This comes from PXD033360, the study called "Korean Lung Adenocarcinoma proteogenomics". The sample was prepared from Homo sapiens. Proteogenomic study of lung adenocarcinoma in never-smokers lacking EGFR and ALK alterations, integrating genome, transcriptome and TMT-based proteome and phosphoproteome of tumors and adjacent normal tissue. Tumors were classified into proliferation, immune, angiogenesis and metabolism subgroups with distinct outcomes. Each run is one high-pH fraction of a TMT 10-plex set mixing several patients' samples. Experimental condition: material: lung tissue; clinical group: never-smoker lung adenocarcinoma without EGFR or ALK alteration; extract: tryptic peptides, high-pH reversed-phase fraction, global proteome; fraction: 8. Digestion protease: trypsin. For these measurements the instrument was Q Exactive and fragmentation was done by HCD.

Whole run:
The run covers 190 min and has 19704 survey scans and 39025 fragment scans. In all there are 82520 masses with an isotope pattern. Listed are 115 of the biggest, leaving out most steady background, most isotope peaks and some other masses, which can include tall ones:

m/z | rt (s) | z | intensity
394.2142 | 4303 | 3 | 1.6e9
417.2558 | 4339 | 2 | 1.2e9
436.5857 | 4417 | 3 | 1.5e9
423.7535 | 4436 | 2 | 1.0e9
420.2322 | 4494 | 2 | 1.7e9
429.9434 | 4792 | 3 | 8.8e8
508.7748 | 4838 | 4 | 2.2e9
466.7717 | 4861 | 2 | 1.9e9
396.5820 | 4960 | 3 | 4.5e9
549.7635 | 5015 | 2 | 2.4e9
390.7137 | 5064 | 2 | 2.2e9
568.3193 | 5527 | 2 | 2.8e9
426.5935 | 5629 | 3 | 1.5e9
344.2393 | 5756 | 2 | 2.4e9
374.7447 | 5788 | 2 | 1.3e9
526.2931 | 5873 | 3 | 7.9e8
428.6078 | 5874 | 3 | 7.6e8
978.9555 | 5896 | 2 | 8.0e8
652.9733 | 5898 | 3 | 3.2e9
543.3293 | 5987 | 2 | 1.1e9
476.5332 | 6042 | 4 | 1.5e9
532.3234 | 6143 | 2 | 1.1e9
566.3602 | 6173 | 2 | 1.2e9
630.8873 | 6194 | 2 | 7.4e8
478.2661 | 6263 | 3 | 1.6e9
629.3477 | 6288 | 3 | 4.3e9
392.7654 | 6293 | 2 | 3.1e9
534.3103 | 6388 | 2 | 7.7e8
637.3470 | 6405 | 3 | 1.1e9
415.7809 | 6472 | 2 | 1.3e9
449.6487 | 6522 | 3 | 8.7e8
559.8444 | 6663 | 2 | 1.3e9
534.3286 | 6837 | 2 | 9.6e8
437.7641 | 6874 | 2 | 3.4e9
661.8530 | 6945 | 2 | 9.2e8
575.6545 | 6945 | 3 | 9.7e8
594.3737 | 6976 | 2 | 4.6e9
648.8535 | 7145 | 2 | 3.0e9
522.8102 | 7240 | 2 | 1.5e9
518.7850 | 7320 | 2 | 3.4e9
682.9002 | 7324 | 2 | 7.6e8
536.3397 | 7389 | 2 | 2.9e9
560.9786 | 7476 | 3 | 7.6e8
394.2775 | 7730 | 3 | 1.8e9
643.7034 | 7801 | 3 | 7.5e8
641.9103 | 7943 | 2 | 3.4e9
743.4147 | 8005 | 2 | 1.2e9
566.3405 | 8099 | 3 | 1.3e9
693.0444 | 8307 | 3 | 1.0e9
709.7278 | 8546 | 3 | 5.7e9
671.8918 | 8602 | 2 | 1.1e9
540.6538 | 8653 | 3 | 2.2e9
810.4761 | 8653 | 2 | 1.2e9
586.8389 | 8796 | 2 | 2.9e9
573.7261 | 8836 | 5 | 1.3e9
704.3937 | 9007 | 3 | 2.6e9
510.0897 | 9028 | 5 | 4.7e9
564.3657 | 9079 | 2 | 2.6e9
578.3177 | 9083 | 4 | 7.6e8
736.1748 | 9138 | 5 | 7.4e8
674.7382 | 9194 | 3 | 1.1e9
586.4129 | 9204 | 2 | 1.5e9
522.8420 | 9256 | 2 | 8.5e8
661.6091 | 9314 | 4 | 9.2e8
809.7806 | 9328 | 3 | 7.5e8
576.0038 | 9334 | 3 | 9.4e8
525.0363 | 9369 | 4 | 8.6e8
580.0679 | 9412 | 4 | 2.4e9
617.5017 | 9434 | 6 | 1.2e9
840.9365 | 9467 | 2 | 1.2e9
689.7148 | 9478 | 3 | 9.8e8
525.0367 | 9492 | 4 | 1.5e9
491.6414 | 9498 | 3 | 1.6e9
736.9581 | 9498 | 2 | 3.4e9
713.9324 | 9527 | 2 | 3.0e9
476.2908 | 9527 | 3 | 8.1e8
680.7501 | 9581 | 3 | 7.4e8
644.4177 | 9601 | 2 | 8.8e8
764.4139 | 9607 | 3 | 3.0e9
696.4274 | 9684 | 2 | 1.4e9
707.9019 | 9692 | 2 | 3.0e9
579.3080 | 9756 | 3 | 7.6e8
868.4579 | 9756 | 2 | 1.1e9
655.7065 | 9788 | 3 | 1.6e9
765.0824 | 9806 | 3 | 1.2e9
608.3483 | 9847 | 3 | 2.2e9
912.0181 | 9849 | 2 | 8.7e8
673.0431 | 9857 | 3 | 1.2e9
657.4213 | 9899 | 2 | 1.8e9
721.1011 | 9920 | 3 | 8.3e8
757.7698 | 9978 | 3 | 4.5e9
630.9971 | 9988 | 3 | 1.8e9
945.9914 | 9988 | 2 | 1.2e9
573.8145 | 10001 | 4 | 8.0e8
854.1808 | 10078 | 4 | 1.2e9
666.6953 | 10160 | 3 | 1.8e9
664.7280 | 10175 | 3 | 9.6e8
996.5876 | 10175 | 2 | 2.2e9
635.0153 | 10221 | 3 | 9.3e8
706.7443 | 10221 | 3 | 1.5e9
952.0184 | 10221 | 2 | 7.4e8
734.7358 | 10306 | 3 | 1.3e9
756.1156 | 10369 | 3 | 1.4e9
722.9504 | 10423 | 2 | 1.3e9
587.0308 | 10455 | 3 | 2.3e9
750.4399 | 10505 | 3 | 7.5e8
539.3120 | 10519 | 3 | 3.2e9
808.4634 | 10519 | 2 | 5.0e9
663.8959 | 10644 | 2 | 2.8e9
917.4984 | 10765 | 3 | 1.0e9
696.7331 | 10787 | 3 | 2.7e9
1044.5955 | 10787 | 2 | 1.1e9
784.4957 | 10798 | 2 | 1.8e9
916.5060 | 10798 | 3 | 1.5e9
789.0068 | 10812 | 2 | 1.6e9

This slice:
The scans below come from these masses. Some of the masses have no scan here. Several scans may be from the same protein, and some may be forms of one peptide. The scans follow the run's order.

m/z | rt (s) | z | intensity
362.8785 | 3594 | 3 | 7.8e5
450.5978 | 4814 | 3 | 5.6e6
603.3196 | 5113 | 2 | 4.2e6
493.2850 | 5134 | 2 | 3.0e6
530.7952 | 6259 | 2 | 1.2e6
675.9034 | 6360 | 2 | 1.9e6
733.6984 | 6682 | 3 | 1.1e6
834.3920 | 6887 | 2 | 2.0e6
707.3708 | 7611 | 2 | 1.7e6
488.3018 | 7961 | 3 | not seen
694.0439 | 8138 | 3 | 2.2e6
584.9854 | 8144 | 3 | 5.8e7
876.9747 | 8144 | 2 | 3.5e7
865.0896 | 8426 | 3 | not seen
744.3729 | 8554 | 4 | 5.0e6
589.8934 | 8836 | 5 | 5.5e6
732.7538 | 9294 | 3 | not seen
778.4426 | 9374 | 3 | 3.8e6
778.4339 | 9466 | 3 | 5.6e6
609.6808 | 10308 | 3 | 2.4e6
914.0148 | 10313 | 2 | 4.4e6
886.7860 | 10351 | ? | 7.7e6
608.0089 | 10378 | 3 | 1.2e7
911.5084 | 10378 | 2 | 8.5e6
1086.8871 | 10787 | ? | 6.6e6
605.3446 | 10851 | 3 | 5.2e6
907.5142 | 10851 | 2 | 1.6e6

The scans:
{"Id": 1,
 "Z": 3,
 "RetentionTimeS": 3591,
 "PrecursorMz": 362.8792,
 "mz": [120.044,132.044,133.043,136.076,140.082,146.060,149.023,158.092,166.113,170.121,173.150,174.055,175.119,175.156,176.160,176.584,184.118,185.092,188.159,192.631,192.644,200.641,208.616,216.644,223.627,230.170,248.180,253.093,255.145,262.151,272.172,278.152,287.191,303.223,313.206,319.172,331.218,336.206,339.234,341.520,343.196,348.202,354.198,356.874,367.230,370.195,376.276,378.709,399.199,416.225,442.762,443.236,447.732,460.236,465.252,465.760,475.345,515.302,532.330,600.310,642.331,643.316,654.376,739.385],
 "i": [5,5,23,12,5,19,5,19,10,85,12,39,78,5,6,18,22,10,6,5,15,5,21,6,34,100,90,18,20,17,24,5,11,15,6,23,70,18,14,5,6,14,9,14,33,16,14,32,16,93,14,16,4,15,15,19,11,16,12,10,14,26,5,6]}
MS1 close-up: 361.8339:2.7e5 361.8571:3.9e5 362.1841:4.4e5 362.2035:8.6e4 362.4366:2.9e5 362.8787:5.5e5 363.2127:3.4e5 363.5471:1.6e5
Matches:
- [TMT6plex]-TPSRPGSR (high)
Peak annotations: y1 (175.12); y2 (262.15); y3 (319.17); y4 (416.23); y4²⁺ (208.62); y7²⁺ (378.71); b1 (331.22); b3 (515.30); b4²⁺ (336.21); y1-NH3 (158.09); y4-NH3 (399.20); y5-NH3²⁺ (278.15); y6-NH3 (642.33); y7-NH3 (739.39); y7-NH3²⁺ (370.20); b4-NH3 (654.38); a1 (303.22); precursor-H2O³⁺ (356.87); intact tag (230.17)

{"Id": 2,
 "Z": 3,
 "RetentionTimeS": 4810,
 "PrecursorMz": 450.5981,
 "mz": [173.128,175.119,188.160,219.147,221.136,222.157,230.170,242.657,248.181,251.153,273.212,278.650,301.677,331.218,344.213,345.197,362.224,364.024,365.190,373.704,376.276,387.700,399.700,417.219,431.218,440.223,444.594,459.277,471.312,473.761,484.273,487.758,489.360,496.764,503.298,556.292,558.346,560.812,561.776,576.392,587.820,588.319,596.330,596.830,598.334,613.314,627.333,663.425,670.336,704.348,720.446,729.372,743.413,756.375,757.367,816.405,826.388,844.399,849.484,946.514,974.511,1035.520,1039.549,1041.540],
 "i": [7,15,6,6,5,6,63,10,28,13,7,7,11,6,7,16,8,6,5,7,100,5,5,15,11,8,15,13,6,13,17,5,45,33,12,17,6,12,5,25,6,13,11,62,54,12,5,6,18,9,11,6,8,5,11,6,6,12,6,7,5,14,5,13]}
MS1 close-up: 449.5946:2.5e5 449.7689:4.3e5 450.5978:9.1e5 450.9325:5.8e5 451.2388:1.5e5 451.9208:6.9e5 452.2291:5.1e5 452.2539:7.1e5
Matches:
- [TMT6plex]-DREGSSLK[TMT6plex] (high)
Peak annotations: y1 (376.28); y2 (489.36); y3 (576.39); y4 (663.43); y5 (720.45); y6 (849.48); y7²⁺ (503.30); b1 (345.20); b2²⁺ (251.15); b5²⁺ (387.70); b6²⁺ (431.22); b7 (974.51); b7²⁺ (487.76); b2-NH3 (484.27); b3-NH3 (613.31); b4-NH3 (670.34); b5-NH3 (757.37); b6-NH3 (844.40); a7 (946.51); precursor-H2O³⁺ (444.59); intact tag (230.17)

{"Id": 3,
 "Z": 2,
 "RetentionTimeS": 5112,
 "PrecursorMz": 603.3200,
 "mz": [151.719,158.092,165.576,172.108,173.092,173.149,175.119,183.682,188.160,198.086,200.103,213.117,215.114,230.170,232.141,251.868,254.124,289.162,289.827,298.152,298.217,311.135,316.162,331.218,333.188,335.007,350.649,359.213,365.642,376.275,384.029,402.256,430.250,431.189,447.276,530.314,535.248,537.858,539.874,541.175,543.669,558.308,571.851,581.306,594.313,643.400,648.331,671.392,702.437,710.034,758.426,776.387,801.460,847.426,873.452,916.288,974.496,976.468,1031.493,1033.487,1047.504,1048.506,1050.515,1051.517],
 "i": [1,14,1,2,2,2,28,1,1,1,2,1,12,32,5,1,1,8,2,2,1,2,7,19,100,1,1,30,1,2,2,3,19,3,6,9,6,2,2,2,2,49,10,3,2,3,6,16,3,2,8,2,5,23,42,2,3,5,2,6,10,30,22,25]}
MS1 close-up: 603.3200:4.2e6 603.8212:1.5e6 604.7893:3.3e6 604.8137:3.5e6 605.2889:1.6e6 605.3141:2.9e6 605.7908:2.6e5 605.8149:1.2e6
Matches:
- [TMT6plex]-EAQISDTGR (high)
Peak annotations: y1 (175.12); y2 (232.14); y3 (333.19); y5 (535.25); y6 (648.33); y7 (776.39); y8 (847.43); b1 (359.21); b2 (430.25); b3 (558.31); b4 (671.39); b5 (758.43); b6 (873.45); b7 (974.50); y1-NH3 (158.09); y2-NH3 (215.11); y3-NH3 (316.16); y4-NH3 (431.19); a1 (331.22); a2 (402.26); a3 (530.31); a4 (643.40); precursor-H2O²⁺ (594.31); internal AQ-CO (172.11); internal AQ (200.10); intact tag (230.17)

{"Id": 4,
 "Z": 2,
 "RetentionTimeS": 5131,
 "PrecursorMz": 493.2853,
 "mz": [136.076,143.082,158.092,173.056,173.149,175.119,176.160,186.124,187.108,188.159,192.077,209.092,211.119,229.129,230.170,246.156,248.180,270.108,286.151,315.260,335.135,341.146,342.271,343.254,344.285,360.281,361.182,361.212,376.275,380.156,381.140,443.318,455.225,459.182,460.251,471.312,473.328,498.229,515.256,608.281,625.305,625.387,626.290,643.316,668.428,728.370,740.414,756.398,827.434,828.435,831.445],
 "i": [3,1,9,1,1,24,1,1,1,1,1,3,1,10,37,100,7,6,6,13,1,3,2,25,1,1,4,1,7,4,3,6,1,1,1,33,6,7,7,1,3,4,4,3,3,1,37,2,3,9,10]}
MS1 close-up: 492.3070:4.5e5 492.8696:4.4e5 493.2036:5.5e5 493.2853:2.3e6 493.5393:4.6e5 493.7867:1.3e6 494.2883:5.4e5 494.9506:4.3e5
Matches:
- [TMT6plex]-IQPGDAR (high)
Peak annotations: y1 (175.12); y2 (246.16); y3 (361.18); y5 (515.26); y6 (643.32); b1 (343.25); b2 (471.31); b4 (625.39); b5 (740.41); y1-NH3 (158.09); y2-NH3 (229.13); y5-NH3 (498.23); y6-H2O (625.31); y6-NH3 (626.29); a1 (315.26); a2 (443.32); internal GD (173.06); internal PGD (270.11); internal PGDA (341.15); intact tag (230.17)

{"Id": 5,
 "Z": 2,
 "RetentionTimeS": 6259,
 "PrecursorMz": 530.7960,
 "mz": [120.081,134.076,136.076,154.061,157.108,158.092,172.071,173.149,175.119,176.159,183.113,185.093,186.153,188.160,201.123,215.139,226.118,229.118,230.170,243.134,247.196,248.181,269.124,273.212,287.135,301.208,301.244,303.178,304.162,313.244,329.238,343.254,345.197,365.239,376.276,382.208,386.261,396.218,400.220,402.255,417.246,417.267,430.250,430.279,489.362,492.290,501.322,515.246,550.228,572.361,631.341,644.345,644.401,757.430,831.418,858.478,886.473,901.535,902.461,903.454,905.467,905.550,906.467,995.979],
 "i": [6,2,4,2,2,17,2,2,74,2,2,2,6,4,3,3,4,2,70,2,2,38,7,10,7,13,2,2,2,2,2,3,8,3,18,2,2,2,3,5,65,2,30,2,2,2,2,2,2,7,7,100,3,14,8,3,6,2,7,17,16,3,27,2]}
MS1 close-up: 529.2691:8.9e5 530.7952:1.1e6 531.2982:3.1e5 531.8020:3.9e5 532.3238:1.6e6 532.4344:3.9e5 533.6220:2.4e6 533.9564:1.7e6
Matches:
- [TMT6plex]-AEVDLER (medium)
Peak annotations: y1 (175.12); y2 (304.16); y3 (417.25); y5 (631.34); b1 (301.21); b2 (430.25); b4 (644.35); b5 (757.43); b6 (886.47); y1-H2O (157.11); y1-NH3 (158.09); y2-NH3 (287.14); y3-NH3 (400.22); y4-NH3 (515.25); a1 (273.21); a2 (402.26); a3 (501.32); a6 (858.48); internal EV-CO (201.12); internal LE-CO (215.14); internal EV (229.12); internal LE (243.13); intact tag (230.17)

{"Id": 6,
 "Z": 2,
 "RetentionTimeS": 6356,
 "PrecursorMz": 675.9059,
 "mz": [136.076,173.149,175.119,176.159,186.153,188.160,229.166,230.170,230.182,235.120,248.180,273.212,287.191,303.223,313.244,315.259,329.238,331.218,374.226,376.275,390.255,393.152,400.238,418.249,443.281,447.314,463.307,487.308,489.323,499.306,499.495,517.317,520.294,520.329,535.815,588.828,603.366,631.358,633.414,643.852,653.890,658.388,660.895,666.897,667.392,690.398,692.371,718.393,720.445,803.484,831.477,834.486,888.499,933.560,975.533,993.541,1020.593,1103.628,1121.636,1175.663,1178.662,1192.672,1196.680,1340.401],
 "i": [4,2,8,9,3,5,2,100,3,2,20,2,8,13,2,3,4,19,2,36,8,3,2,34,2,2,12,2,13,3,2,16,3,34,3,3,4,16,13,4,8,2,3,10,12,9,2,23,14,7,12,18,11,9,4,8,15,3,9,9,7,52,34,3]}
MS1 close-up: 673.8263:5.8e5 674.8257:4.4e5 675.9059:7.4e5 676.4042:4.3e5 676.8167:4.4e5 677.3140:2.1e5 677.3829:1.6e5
Matches:
- [TMT6plex]-TSVNSLGSK[TMT6plex] (high)
Peak annotations: y1 (376.28); y2 (463.31); y3 (520.33); y4 (633.41); y5 (720.45); y6 (834.49); y7 (933.56); y8 (1020.59); b1 (331.22); b2 (418.25); b3 (517.32); b4 (631.36); b5 (718.39); b6 (831.48); b7 (888.50); b8 (975.53); b2-H2O (400.24); b3-H2O (499.31); a1 (303.22); a2 (390.26); a3 (489.32); a4 (603.37); a5 (690.40); a6 (803.48); precursor-H2O²⁺ (666.90); precursor-NH3²⁺ (667.39); intact tag (230.17)

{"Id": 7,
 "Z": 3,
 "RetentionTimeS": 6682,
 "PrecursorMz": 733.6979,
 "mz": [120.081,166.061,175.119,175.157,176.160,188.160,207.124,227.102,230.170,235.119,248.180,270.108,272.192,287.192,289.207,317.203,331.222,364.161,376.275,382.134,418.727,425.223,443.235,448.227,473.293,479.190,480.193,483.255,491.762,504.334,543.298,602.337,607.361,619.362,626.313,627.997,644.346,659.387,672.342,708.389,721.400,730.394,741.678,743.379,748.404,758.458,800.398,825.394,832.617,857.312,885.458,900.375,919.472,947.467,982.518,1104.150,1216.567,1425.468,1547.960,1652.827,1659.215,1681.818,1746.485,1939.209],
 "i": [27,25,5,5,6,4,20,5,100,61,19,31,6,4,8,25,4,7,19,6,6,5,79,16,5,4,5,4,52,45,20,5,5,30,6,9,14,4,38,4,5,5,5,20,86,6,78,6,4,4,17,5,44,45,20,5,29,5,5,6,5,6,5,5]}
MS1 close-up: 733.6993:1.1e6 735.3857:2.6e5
Matches:
- [TMT6plex]-SPEEAGFPGDPHEDK[TMT6plex]Q as its M+1 isotope (high)
Peak annotations: y2 (504.33); y3 (619.36); y4 (748.40); y5 (885.46); y5²⁺ (443.24); y6 (982.52); y6²⁺ (491.76); y9²⁺ (626.31); b1 (317.20); b3 (543.30); b4 (672.34); b5 (743.38); b6 (800.40); b7 (947.47); b10 (1216.57); y3-NH3 (602.34); y4-H2O (730.39); a1 (289.21); a4 (644.35); a7 (919.47); internal PH-CO (207.12); internal PE (227.10); internal PH (235.12); internal PGD (270.11); internal PHE (364.16); internal HED (382.13); internal DK[TMT6plex] (473.29); internal DPHE (479.19); imm. F (120.08); intact tag (230.17)

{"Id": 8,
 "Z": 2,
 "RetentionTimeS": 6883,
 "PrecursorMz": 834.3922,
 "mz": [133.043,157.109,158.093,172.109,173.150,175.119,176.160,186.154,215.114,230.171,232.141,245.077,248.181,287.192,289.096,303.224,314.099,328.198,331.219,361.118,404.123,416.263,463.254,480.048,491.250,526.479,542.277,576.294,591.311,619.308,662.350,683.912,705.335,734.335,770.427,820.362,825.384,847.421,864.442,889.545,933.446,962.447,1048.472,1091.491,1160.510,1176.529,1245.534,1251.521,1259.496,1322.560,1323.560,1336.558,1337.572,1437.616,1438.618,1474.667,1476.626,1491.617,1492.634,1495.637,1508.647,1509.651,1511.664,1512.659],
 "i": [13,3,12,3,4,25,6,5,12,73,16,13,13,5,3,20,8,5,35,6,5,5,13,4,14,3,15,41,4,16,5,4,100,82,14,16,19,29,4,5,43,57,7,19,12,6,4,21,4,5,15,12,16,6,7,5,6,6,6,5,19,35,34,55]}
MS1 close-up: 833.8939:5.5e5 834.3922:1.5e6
Matches:
- [TMT6plex]-TC[Carbamidomethyl]QDIDEC[Carbamidomethyl]ALGR as its M+1 isotope (high)
Peak annotations: y1 (175.12); y2 (232.14); y4 (416.26); y5 (576.29); y6 (705.34); y7 (820.36); y8 (933.45); y9 (1048.47); y10 (1176.53); y11 (1336.56); b1 (331.22); b2 (491.25); b3 (619.31); b4 (734.34); b5 (847.42); b6 (962.45); b7 (1091.49); b8 (1251.52); b9 (1322.56); y1-H2O (157.11); y1-NH3 (158.09); y2-NH3 (215.11); y3-NH3 (328.20); a1 (303.22); a2 (463.25); a3 (591.31); precursor-NH3²⁺ (825.38); internal DE (245.08); internal C[Carbamidomethyl]Q (289.10); internal EC[Carbamidomethyl]A (361.12); internal C[Carbamidomethyl]QD (404.12); imm. C(cam) (133.04); intact tag (230.17); b9 iso1 (1323.56); y11 iso1 (1337.57)

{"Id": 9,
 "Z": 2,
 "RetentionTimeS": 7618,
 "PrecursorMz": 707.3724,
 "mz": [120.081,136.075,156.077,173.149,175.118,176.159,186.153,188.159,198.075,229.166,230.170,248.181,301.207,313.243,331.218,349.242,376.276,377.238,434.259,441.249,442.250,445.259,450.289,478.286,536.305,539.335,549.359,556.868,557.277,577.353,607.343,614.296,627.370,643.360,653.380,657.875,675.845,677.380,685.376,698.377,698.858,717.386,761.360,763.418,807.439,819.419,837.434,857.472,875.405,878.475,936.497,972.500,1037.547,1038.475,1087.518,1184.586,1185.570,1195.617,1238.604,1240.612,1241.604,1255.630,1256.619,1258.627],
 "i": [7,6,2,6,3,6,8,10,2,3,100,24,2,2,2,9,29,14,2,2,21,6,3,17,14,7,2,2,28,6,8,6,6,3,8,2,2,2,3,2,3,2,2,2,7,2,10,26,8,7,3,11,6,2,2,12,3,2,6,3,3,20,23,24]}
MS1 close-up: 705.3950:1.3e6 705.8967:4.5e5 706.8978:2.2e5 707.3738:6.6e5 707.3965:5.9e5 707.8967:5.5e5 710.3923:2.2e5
Matches:
- [TMT6plex]-PDDGFNYK[TMT6plex] (high)
Peak annotations: y1 (376.28); y2 (539.34); y3 (653.38); y5 (857.47); y6 (972.50); y7 (1087.52); b2 (442.25); b3 (557.28); b4 (614.30); b5 (761.36); b6 (875.41); b7 (1038.48); precursor-H2O²⁺ (698.38); precursor-NH3²⁺ (698.86); imm. F (120.08); imm. Y (136.08); intact tag (230.17)

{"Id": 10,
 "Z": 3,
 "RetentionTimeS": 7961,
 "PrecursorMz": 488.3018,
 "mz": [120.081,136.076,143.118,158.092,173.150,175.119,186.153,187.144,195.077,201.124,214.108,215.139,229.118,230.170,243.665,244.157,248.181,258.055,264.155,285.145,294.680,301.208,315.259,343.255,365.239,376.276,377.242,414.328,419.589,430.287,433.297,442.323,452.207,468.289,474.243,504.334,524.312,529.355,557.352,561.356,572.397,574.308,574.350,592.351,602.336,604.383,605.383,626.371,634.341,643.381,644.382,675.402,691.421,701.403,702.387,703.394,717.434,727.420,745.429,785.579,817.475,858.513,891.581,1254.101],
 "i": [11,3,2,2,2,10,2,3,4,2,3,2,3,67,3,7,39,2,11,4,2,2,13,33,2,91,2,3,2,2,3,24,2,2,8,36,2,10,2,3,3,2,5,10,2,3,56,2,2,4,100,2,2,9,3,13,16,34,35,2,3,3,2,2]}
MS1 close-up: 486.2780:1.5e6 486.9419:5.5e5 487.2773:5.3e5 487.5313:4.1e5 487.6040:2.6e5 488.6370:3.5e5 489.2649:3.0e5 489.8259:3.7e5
Matches:
- [TMT6plex]-LVSDTITQK[TMT6plex] (high)
Peak annotations: y1 (376.28); y2 (504.33); y3 (605.38); b1 (343.26); b2 (442.32); b3 (529.36); b4 (644.38); b5 (745.43); b6 (858.51); y2-NH3²⁺ (244.16); y3-NH3²⁺ (294.68); b4-H2O (626.37); b5-H2O (727.42); a1 (315.26); a2 (414.33); a5 (717.43); internal TI-CO (187.14); internal TI (215.14); intact tag (230.17)

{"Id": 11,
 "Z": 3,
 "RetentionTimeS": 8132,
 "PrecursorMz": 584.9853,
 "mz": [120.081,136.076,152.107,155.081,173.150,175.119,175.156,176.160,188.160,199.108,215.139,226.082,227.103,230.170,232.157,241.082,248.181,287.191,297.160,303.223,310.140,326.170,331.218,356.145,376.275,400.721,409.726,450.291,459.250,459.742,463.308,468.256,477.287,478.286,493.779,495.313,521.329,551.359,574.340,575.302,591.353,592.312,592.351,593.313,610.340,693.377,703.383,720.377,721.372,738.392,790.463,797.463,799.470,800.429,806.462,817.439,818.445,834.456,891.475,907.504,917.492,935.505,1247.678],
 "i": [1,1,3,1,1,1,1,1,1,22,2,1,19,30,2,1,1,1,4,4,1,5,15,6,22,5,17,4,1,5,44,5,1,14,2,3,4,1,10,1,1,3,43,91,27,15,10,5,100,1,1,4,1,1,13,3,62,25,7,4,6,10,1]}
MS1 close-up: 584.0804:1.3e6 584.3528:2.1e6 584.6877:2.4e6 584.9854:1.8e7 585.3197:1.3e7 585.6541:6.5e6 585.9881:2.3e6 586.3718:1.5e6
Matches:
- [TMT6plex]-TFDQLTPEESK[TMT6plex] (high)
Peak annotations: y1 (376.28); y2 (463.31); y2²⁺ (232.16); y3 (592.35); y5 (818.45); y5²⁺ (409.73); b1 (331.22); b2 (478.29); b3 (593.31); b4 (721.37); b5 (834.46); b6 (935.51); y3-H2O (574.34); y4-H2O (703.38); y5-H2O (800.43); y5-H2O²⁺ (400.72); b3-H2O (575.30); b6-H2O (917.49); a1 (303.22); a2 (450.29); a4 (693.38); a5 (806.46); a6 (907.50); internal TP (199.11); internal LT (215.14); internal PE (227.10); internal PEE (356.15); imm. F (120.08); intact tag (230.17)

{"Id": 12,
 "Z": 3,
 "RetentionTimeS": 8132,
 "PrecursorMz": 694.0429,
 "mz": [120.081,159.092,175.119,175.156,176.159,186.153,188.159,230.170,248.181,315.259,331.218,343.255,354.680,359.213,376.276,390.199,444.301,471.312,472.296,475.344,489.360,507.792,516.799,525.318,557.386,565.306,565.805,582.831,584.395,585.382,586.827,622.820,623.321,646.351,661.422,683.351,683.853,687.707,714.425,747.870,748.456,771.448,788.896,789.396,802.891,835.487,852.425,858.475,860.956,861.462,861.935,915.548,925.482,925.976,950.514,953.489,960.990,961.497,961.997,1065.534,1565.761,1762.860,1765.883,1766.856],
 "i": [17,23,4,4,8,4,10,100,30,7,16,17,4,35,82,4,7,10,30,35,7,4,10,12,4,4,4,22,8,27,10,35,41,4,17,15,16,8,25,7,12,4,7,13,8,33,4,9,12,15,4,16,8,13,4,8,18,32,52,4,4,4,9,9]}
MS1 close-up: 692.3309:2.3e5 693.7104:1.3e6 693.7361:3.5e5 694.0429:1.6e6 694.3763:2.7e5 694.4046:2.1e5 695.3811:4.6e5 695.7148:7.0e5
Matches:
- [TMT6plex]-ELIEGSRDDSSWVK[TMT6plex] as its M+1 isotope (high)
Peak annotations: y1 (376.28); y2 (475.34); y3 (661.42); y3²⁺ (331.22); y4 (748.46); y5 (835.49); y6 (950.51); y7 (1065.53); y10²⁺ (683.35); y11²⁺ (747.87); y13²⁺ (860.96); b1 (359.21); b2 (472.30); b3 (585.38); b4 (714.43); b5 (771.45); b6 (858.48); b7²⁺ (507.79); b8²⁺ (565.31); b9²⁺ (622.82); b12²⁺ (802.89); b13²⁺ (852.43); a2 (444.30); a3 (557.39); precursor-H2O³⁺ (687.71); imm. W (159.09); intact tag (230.17); b8²⁺ iso1 (565.81); b9²⁺ iso1 (623.32); y10²⁺ iso1 (683.85); y13²⁺ iso1 (861.46)

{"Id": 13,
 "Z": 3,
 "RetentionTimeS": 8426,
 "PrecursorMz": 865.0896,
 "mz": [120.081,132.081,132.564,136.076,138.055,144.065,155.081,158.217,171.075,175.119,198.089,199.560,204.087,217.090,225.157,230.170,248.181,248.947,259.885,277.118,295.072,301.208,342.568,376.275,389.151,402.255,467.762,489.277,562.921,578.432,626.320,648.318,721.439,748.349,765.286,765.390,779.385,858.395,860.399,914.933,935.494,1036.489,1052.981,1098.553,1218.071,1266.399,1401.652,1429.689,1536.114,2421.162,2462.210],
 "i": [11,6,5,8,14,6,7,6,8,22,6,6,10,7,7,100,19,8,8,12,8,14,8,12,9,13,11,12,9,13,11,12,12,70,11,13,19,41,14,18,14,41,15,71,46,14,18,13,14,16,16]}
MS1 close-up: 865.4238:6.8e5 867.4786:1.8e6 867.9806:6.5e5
Matches:
- [TMT6plex]-ATNYNAGDRSTDYGIFQ[Deamidated]INSR (high)
Peak annotations: y1 (175.12); y4 (489.28); y6 (765.39); y8 (935.49); y9 (1098.55); y12 (1401.65); y13²⁺ (779.39); b1 (301.21); b2 (402.26); b8 (1036.49); b12²⁺ (748.35); b14²⁺ (858.40); b15²⁺ (914.93); b17²⁺ (1052.98); internal FQ[Deamidated] (277.12); imm. F (120.08); imm. Y (136.08); intact tag (230.17)

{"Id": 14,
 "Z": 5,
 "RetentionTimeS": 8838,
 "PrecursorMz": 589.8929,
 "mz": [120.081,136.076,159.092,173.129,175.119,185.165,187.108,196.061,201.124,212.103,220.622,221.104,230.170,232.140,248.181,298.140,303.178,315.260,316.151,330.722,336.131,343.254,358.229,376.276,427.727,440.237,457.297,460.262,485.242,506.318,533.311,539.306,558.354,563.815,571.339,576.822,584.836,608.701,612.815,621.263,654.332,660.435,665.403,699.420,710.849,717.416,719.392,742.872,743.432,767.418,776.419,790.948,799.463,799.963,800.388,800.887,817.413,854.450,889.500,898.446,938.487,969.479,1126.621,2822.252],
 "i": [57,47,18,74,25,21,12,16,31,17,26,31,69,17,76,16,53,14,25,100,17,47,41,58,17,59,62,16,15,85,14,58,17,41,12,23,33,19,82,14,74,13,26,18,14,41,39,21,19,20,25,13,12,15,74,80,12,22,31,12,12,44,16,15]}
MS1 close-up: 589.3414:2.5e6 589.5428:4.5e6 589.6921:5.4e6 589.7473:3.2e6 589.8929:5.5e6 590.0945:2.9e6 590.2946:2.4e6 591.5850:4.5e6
Matches:
- [TMT6plex]-QVFDGLHM[Oxidation]DPYDLTVDSLDVHAGR (high)
Peak annotations: y1 (175.12); y2 (232.14); y3 (303.18); y4 (440.24); y4²⁺ (220.62); y5 (539.31); y6 (654.33); y7 (767.42); y8 (854.45); y8²⁺ (427.73); y9 (969.48); y9²⁺ (485.24); b1 (358.23); b2 (457.30); b4 (719.39); b5 (776.42); b6 (889.50); internal TVD-H2O (298.14); internal TVD (316.15); imm. F (120.08); imm. Y (136.08); intact tag (230.17)

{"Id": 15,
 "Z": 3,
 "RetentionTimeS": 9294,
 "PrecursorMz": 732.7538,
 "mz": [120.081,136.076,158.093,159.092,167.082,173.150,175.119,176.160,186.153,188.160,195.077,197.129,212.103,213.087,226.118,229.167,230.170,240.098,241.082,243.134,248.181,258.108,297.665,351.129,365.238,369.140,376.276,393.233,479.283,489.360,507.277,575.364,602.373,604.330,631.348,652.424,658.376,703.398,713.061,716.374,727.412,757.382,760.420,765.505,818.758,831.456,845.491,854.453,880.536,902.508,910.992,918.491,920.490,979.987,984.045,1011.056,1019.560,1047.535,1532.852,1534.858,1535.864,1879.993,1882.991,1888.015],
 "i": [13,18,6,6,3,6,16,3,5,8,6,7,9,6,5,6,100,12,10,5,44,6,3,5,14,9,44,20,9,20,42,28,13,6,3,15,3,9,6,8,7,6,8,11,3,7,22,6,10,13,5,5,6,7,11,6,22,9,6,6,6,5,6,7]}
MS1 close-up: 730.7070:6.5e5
Matches:
- [TMT6plex]-YNPVGASELRDLYLK[TMT6plex] (high)
Peak annotations: y1 (376.28); y2 (489.36); y3 (652.42); y4 (765.51); y5 (880.54); y7²⁺ (575.36); y13²⁺ (845.49); y14²⁺ (902.51); b1 (393.23); b2 (507.28); b3 (604.33); b4 (703.40); b5 (760.42); b6 (831.46); b7 (918.49); b8 (1047.54); b11²⁺ (716.37); b13²⁺ (854.45); b14²⁺ (910.99); a1 (365.24); a2 (479.28); internal PV (197.13); internal NP (212.10); internal EL (243.13); imm. Y (136.08); intact tag (230.17)

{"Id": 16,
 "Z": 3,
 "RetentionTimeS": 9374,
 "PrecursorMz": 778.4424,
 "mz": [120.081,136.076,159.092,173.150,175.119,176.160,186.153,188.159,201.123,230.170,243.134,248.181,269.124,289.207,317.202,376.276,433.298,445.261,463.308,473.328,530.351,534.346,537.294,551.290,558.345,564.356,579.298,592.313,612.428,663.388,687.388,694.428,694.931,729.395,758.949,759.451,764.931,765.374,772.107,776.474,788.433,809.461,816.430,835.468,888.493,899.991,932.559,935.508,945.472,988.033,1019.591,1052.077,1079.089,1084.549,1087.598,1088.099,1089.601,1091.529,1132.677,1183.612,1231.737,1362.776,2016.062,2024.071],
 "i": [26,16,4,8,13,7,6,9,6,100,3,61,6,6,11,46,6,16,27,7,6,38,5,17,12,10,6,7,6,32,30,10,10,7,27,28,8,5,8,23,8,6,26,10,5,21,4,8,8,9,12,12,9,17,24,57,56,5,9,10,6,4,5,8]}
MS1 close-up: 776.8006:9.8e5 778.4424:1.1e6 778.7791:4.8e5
Matches:
- [TMT6plex]-SQLEEERVLSGVLEASK[TMT6plex] as its M+1 isotope (high)
Peak annotations: y1 (376.28); y2 (463.31); y3 (534.35); y4 (663.39); y5 (776.47); y7 (932.56); y8 (1019.59); y9 (1132.68); y10 (1231.74); y11²⁺ (694.43); y12²⁺ (758.95); b1 (317.20); b2 (445.26); b3 (558.35); b4 (687.39); b5 (816.43); b6 (945.47); b7²⁺ (551.29); b11²⁺ (729.40); b13²⁺ (835.47); b14²⁺ (899.99); b15²⁺ (935.51); y5-NH3 (759.45); b7-NH3 (1084.55); b8-NH3 (1183.61); b8-NH3²⁺ (592.31); a1 (289.21); a3 (530.35); a5 (788.43); precursor-H2O³⁺ (772.11); internal LS (201.12); internal LE (243.13); intact tag (230.17); y11²⁺ iso1 (694.93)

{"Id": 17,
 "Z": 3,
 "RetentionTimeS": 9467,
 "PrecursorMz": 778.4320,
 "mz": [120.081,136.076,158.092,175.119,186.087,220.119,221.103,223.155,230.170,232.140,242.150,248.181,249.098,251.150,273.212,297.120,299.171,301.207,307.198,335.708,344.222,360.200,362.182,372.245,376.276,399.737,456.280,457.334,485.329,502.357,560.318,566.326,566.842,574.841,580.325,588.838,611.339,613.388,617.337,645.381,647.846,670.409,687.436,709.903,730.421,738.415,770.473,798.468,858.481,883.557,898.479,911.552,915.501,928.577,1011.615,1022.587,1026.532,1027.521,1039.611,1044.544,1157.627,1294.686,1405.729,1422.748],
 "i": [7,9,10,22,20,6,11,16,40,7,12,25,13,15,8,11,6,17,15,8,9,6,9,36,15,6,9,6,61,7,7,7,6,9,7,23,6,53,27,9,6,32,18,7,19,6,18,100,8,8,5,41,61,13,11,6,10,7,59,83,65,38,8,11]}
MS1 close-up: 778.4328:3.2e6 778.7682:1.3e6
Matches:
- [TMT6plex]-AALQGQLQHLEGQLGSLQGR (high)
Peak annotations: y1 (175.12); y2 (232.14); y3 (360.20); y5 (560.32); y6 (617.34); y7 (730.42); y8 (858.48); y9 (915.50); y10 (1044.54); y11 (1157.63); y12 (1294.69); y12²⁺ (647.85); y13 (1422.75); b1 (301.21); b2 (372.25); b3 (485.33); b4 (613.39); b5 (670.41); b6 (798.47); b7 (911.55); b8 (1039.61); b9²⁺ (588.84); b10²⁺ (645.38); b11²⁺ (709.90); b12²⁺ (738.42); y1-NH3 (158.09); y9-NH3 (898.48); y10-H2O (1026.53); y10-NH3 (1027.52); y13-NH3 (1405.73); b8-NH3 (1022.59); b9-NH3²⁺ (580.33); a1 (273.21); a3 (457.33); a6 (770.47); a7 (883.56); a8 (1011.62); internal QG (186.09); internal HL-CO (223.16); internal LQ (242.15); internal HL (251.15); internal LQG (299.17); intact tag (230.17)

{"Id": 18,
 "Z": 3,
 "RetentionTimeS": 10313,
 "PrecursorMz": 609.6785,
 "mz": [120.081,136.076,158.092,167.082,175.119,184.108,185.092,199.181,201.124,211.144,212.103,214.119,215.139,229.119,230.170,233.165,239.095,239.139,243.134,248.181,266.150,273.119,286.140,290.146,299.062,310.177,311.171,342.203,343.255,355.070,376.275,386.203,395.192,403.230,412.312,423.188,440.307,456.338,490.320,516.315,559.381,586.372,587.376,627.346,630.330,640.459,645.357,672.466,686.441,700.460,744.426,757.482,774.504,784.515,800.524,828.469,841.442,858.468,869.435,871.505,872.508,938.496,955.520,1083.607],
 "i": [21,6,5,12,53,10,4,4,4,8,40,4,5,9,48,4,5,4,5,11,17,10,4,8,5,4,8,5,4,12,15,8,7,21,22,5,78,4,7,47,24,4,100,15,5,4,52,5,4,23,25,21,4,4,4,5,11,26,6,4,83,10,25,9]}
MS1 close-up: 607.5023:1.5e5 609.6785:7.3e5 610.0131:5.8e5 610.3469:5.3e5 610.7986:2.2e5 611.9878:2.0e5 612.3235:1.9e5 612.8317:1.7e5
Matches:
- [TMT6plex]-PLFLGDPNVELLDR (high)
Peak annotations: y1 (175.12); y2 (290.15); y3 (403.23); y4 (516.32); y5 (645.36); y6 (744.43); y7 (858.47); y8 (955.52); b2 (440.31); b3 (587.38); b4 (700.46); b5 (757.48); b6 (872.51); b8 (1083.61); y1-NH3 (158.09); y2-NH3 (273.12); y3-NH3 (386.20); y5-H2O (627.35); y7-NH3 (841.44); y8-NH3 (938.50); a2 (412.31); a3 (559.38); a4 (672.47); internal PN-CO (184.11); internal VE-CO (201.12); internal PN (212.10); internal NV (214.12); internal EL-CO (215.14); internal VE (229.12); internal EL (243.13); internal LGD (286.14); internal PNV (311.17); internal VEL (342.20); imm. F (120.08); intact tag (230.17)

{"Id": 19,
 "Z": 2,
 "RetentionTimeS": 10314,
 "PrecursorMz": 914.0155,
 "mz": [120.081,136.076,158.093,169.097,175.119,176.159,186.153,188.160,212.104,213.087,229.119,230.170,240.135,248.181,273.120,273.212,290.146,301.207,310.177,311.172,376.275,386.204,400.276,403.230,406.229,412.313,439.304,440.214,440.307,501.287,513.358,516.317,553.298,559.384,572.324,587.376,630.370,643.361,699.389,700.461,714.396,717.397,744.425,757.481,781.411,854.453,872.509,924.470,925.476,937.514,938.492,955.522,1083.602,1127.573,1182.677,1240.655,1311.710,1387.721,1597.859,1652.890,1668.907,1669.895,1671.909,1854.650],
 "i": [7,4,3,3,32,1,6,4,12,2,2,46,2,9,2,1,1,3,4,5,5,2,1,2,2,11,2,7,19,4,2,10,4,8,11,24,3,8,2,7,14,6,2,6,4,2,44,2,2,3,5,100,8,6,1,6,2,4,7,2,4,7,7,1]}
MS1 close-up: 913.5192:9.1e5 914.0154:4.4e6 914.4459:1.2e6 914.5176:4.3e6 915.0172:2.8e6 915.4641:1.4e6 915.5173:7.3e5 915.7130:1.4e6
The same neutral mass as scan 18, at another charge and at about the same time. The peaks in common include scan 18's b6, b8, y1, y2, y3, y4, y6 and y8.
Matches:
- [TMT6plex]-PLFLGDPNVELLDR (high)
Peak annotations: y1 (175.12); y2 (290.15); y3 (403.23); y4 (516.32); y6 (744.43); y8 (955.52); y10 (1127.57); y11 (1240.66); y12 (1387.72); b2 (440.31); b3 (587.38); b4 (700.46); b5 (757.48); b6 (872.51); b8 (1083.60); b9 (1182.68); b10 (1311.71); y1-NH3 (158.09); y2-NH3 (273.12); y3-NH3 (386.20); y8-H2O (937.51); y8-NH3 (938.49); a2 (412.31); a3 (559.38); internal PN (212.10); internal DP (213.09); internal VE (229.12); internal PNV (311.17); internal PNVE (440.21); internal PNVEL (553.30); imm. F (120.08); intact tag (230.17)

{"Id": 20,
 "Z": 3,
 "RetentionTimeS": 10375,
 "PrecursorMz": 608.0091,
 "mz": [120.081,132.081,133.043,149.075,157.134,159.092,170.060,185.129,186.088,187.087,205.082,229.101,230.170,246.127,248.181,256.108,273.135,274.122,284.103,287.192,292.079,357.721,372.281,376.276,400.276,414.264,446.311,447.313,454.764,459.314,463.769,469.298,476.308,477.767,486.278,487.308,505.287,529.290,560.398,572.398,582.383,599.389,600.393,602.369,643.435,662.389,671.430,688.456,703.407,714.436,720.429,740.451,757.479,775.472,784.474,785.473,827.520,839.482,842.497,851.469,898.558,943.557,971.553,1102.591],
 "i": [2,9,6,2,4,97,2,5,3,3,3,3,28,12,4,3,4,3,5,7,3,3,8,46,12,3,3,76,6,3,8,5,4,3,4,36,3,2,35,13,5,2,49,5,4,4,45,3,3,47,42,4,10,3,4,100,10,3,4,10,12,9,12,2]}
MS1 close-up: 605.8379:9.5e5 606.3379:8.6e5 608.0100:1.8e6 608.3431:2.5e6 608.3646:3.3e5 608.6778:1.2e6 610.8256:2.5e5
Matches:
- [TMT6plex]-GISLANWMC[Carbamidomethyl]LAK[TMT6plex] (high)
Peak annotations: y1 (376.28); y2 (447.31); y3 (560.40); y4 (720.43); y5 (851.47); b1 (287.19); b2 (400.28); b3 (487.31); b4 (600.39); b5 (671.43); b6 (785.47); b7 (971.55); b8 (1102.59); y4-NH3 (703.41); b3-H2O (469.30); b4-H2O (582.38); a2 (372.28); a3 (459.31); a4 (572.40); a5 (643.44); a6 (757.48); a7 (943.56); internal LA-CO (157.13); internal LA (185.13); internal AN (186.09); internal C[Carbamidomethyl]L-CO (246.13); internal C[Carbamidomethyl]L (274.12); internal MC[Carbamidomethyl] (292.08); imm. C(cam) (133.04); imm. W (159.09); intact tag (230.17)

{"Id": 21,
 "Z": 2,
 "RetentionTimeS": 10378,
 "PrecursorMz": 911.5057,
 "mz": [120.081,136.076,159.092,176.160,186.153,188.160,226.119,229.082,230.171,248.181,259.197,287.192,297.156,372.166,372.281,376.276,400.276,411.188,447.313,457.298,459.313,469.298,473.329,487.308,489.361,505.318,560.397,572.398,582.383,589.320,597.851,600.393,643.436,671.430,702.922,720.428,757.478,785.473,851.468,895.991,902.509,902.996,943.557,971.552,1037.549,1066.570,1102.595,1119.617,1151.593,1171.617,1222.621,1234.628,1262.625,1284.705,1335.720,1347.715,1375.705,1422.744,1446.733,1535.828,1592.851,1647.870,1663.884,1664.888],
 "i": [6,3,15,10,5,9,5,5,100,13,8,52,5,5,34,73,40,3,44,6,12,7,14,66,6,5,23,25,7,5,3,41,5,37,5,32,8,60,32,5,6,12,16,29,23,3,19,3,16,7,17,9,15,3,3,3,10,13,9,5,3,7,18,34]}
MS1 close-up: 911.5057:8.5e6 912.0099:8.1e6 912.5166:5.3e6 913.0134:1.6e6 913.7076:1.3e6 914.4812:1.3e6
The same neutral mass as scan 20, in a different charge state and at about the same time. The peaks in common include scan 20's b6, b7, b8, y1, y2, y3, y4 and y5.
Matches:
- [TMT6plex]-GISLANWMC[Carbamidomethyl]LAK[TMT6plex] (high)
Peak annotations: y1 (376.28); y2 (447.31); y3 (560.40); y4 (720.43); y5 (851.47); y6 (1037.55); y7 (1151.59); y8 (1222.62); y9 (1335.72); y10 (1422.74); y11 (1535.83); b1 (287.19); b2 (400.28); b3 (487.31); b4 (600.39); b5 (671.43); b6 (785.47); b7 (971.55); b8 (1102.60); b9 (1262.63); b10 (1375.71); b11 (1446.73); b3-H2O (469.30); b4-H2O (582.38); a1 (259.20); a2 (372.28); a3 (459.31); a4 (572.40); a5 (643.44); a6 (757.48); a7 (943.56); a9 (1234.63); a10 (1347.72); precursor-H2O²⁺ (902.51); precursor-NH3²⁺ (903.00); internal ANW (372.17); imm. W (159.09); intact tag (230.17)

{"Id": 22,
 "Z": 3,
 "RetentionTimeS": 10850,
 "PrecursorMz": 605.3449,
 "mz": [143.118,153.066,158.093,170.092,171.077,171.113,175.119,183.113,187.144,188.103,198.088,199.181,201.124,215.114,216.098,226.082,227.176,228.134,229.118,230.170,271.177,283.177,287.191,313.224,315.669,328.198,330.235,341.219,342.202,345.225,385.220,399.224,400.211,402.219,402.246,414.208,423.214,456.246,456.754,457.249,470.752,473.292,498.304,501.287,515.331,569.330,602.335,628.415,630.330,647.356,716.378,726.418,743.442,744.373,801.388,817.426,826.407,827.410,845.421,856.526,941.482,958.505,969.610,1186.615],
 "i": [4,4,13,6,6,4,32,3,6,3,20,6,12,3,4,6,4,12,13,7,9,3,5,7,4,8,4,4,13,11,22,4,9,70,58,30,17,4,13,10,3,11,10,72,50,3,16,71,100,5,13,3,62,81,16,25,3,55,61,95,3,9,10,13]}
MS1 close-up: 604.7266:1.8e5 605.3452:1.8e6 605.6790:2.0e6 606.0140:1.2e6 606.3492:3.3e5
Matches:
- [TMT6plex]-GDVENTILDILGGLR (high)
Peak annotations: y1 (175.12); y3 (345.23); y4 (402.25); y5 (515.33); y6 (628.42); y7 (743.44); y8 (856.53); y9 (969.61); b1 (287.19); b2 (402.22); b3 (501.29); b4 (630.33); b5 (744.37); b6 (845.42); b7 (958.51); b9 (1186.62); y1-NH3 (158.09); y2-NH3 (271.18); y3-NH3 (328.20); y4-NH3 (385.22); y5-NH3 (498.30); y7-NH3 (726.42); b6-H2O (827.41); b7-NH3 (941.48); a3 (473.29); a4 (602.34); a5 (716.38); a6 (817.43); internal LG-CO (143.12); internal LG (171.11); internal NT-CO (188.10); internal NT-H2O (198.09); internal IL-CO (199.18); internal VE-CO (201.12); internal NT (216.10); internal IL (227.18); internal LGG (228.13); internal VE (229.12); internal ILGG (341.22); internal ILD (342.20); internal DILG (399.22); intact tag (230.17)

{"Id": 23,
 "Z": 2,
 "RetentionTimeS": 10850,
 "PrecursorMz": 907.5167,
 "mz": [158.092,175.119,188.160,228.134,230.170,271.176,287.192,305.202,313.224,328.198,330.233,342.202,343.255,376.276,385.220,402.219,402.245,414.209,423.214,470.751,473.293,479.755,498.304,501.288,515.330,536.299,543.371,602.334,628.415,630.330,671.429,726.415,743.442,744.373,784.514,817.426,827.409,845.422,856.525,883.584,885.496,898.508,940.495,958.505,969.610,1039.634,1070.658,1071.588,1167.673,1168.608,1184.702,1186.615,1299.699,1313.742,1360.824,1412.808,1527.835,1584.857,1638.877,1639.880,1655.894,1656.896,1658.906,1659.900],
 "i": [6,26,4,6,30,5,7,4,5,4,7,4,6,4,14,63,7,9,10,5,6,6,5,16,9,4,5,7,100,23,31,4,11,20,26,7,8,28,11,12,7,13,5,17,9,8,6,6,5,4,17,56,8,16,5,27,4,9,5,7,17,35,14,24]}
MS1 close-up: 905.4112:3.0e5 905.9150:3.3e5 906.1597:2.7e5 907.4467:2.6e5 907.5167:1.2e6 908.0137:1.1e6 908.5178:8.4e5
Same neutral mass as scan 22, at another charge and at about the same time. Shared peaks include that scan's b9, y1, y4, y5, y6, y7, y8 and y9.
Matches:
- [TMT6plex]-GDVENTILDILGGLR (high)
Peak annotations: y1 (175.12); y4 (402.25); y5 (515.33); y6 (628.42); y7 (743.44); y8 (856.53); y9 (969.61); y10 (1070.66); y11 (1184.70); y12 (1313.74); y14 (1527.84); b1 (287.19); b2 (402.22); b3 (501.29); b4 (630.33); b5 (744.37); b6 (845.42); b7 (958.51); b8 (1071.59); b9 (1186.62); b10 (1299.70); y1-NH3 (158.09); y2-NH3 (271.18); y3-NH3 (328.20); y4-NH3 (385.22); y5-NH3 (498.30); y7-NH3 (726.42); y11-NH3 (1167.67); b6-H2O (827.41); b7-H2O (940.50); b9-H2O (1168.61); a3 (473.29); a4 (602.33); a6 (817.43); precursor-H2O²⁺ (898.51); internal LGG (228.13); internal ILD (342.20); intact tag (230.17)

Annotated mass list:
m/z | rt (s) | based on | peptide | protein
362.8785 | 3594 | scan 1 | [TMT6plex]-TPSRPGSR | DST
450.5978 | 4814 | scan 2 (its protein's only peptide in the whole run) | [TMT6plex]-DREGSSLK[TMT6plex] | ELOA (rests on one peptide)
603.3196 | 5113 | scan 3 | [TMT6plex]-EAQISDTGR | HMCN1
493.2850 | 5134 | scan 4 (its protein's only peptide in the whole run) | [TMT6plex]-IQPGDAR | UGGT2 (rests on one peptide)
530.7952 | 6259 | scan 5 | [TMT6plex]-AEVDLER (uncertain) | GMPR (or a close relative), if the peptide is right
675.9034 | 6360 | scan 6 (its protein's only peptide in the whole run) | [TMT6plex]-TSVNSLGSK[TMT6plex] | ENDOD1 (rests on one peptide)
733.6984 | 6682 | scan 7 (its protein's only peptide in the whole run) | [TMT6plex]-SPEEAGFPGDPHEDK[TMT6plex]Q as its M+1 isotope | PRR15 (rests on one peptide)
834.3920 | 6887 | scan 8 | [TMT6plex]-TC[Carbamidomethyl]QDIDEC[Carbamidomethyl]ALGR as its M+1 isotope | HMCN1
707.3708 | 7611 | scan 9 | [TMT6plex]-PDDGFNYK[TMT6plex] | CALU
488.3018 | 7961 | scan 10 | [TMT6plex]-LVSDTITQK[TMT6plex] | DST
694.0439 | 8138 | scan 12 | [TMT6plex]-ELIEGSRDDSSWVK[TMT6plex] as its M+1 isotope | DST
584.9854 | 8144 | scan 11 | [TMT6plex]-TFDQLTPEESK[TMT6plex] | CALU
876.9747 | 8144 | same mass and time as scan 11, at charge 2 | [TMT6plex]-TFDQLTPEESK[TMT6plex] | CALU
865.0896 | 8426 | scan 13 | [TMT6plex]-ATNYNAGDRSTDYGIFQ[Deamidated]INSR | LYZ
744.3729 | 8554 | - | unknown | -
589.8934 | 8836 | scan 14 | [TMT6plex]-QVFDGLHM[Oxidation]DPYDLTVDSLDVHAGR | AMPD3
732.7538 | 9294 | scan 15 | [TMT6plex]-YNPVGASELRDLYLK[TMT6plex] | AMPD3 (or a close relative)
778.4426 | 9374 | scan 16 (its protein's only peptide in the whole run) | [TMT6plex]-SQLEEERVLSGVLEASK[TMT6plex] as its M+1 isotope | CCDC88B (rests on one peptide)
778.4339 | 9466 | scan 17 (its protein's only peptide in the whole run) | [TMT6plex]-AALQGQLQHLEGQLGSLQGR | CCDC88B (rests on one peptide)
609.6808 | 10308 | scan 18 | [TMT6plex]-PLFLGDPNVELLDR | HMCN1
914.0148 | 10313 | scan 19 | [TMT6plex]-PLFLGDPNVELLDR | HMCN1
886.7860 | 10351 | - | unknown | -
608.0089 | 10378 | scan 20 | [TMT6plex]-GISLANWMC[Carbamidomethyl]LAK[TMT6plex] | LYZ
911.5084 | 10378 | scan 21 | [TMT6plex]-GISLANWMC[Carbamidomethyl]LAK[TMT6plex] | LYZ
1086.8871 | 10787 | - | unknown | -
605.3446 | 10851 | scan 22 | [TMT6plex]-GDVENTILDILGGLR | GMPR
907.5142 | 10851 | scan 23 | [TMT6plex]-GDVENTILDILGGLR | GMPR

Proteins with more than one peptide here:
- Scans 1, 10 and 12: 3 peptides of Dystonin (DST, Q03001). These scans cover residues 5811-5819, 6880-6893 and 7488-7495 of its 7570 residues.
- Scans 3, 8, 18 and 19: 3 peptides of Hemicentin-1 (HMCN1, Q96RW7). These scans cover residues 1493-1506, 2734-2742 and 5144-5155 of its 5635 residues.
- Scans 9 and 11: 2 peptides of Calumenin (CALU, O43852). These scans cover residues 60-70 and 143-150 of its 315 residues.
- Scans 13, 20 and 21: 2 peptides of Lysozyme C (LYZ, P61626). These scans cover residues 40-51 and 60-80 of its 148 residues.
- Scans 14 and 15: 2 peptides of AMP deaminase 3 (AMPD3, Q01432). These scans cover residues 357-380 and 393-407 of its 767 residues. 1 of the peptides could also come from a close relative.
- Scans 16 and 17: 2 peptides of Coiled-coil domain-containing protein 88B (CCDC88B, A6NC98). These scans cover residues 351-367 and 995-1014 of its 1476 residues.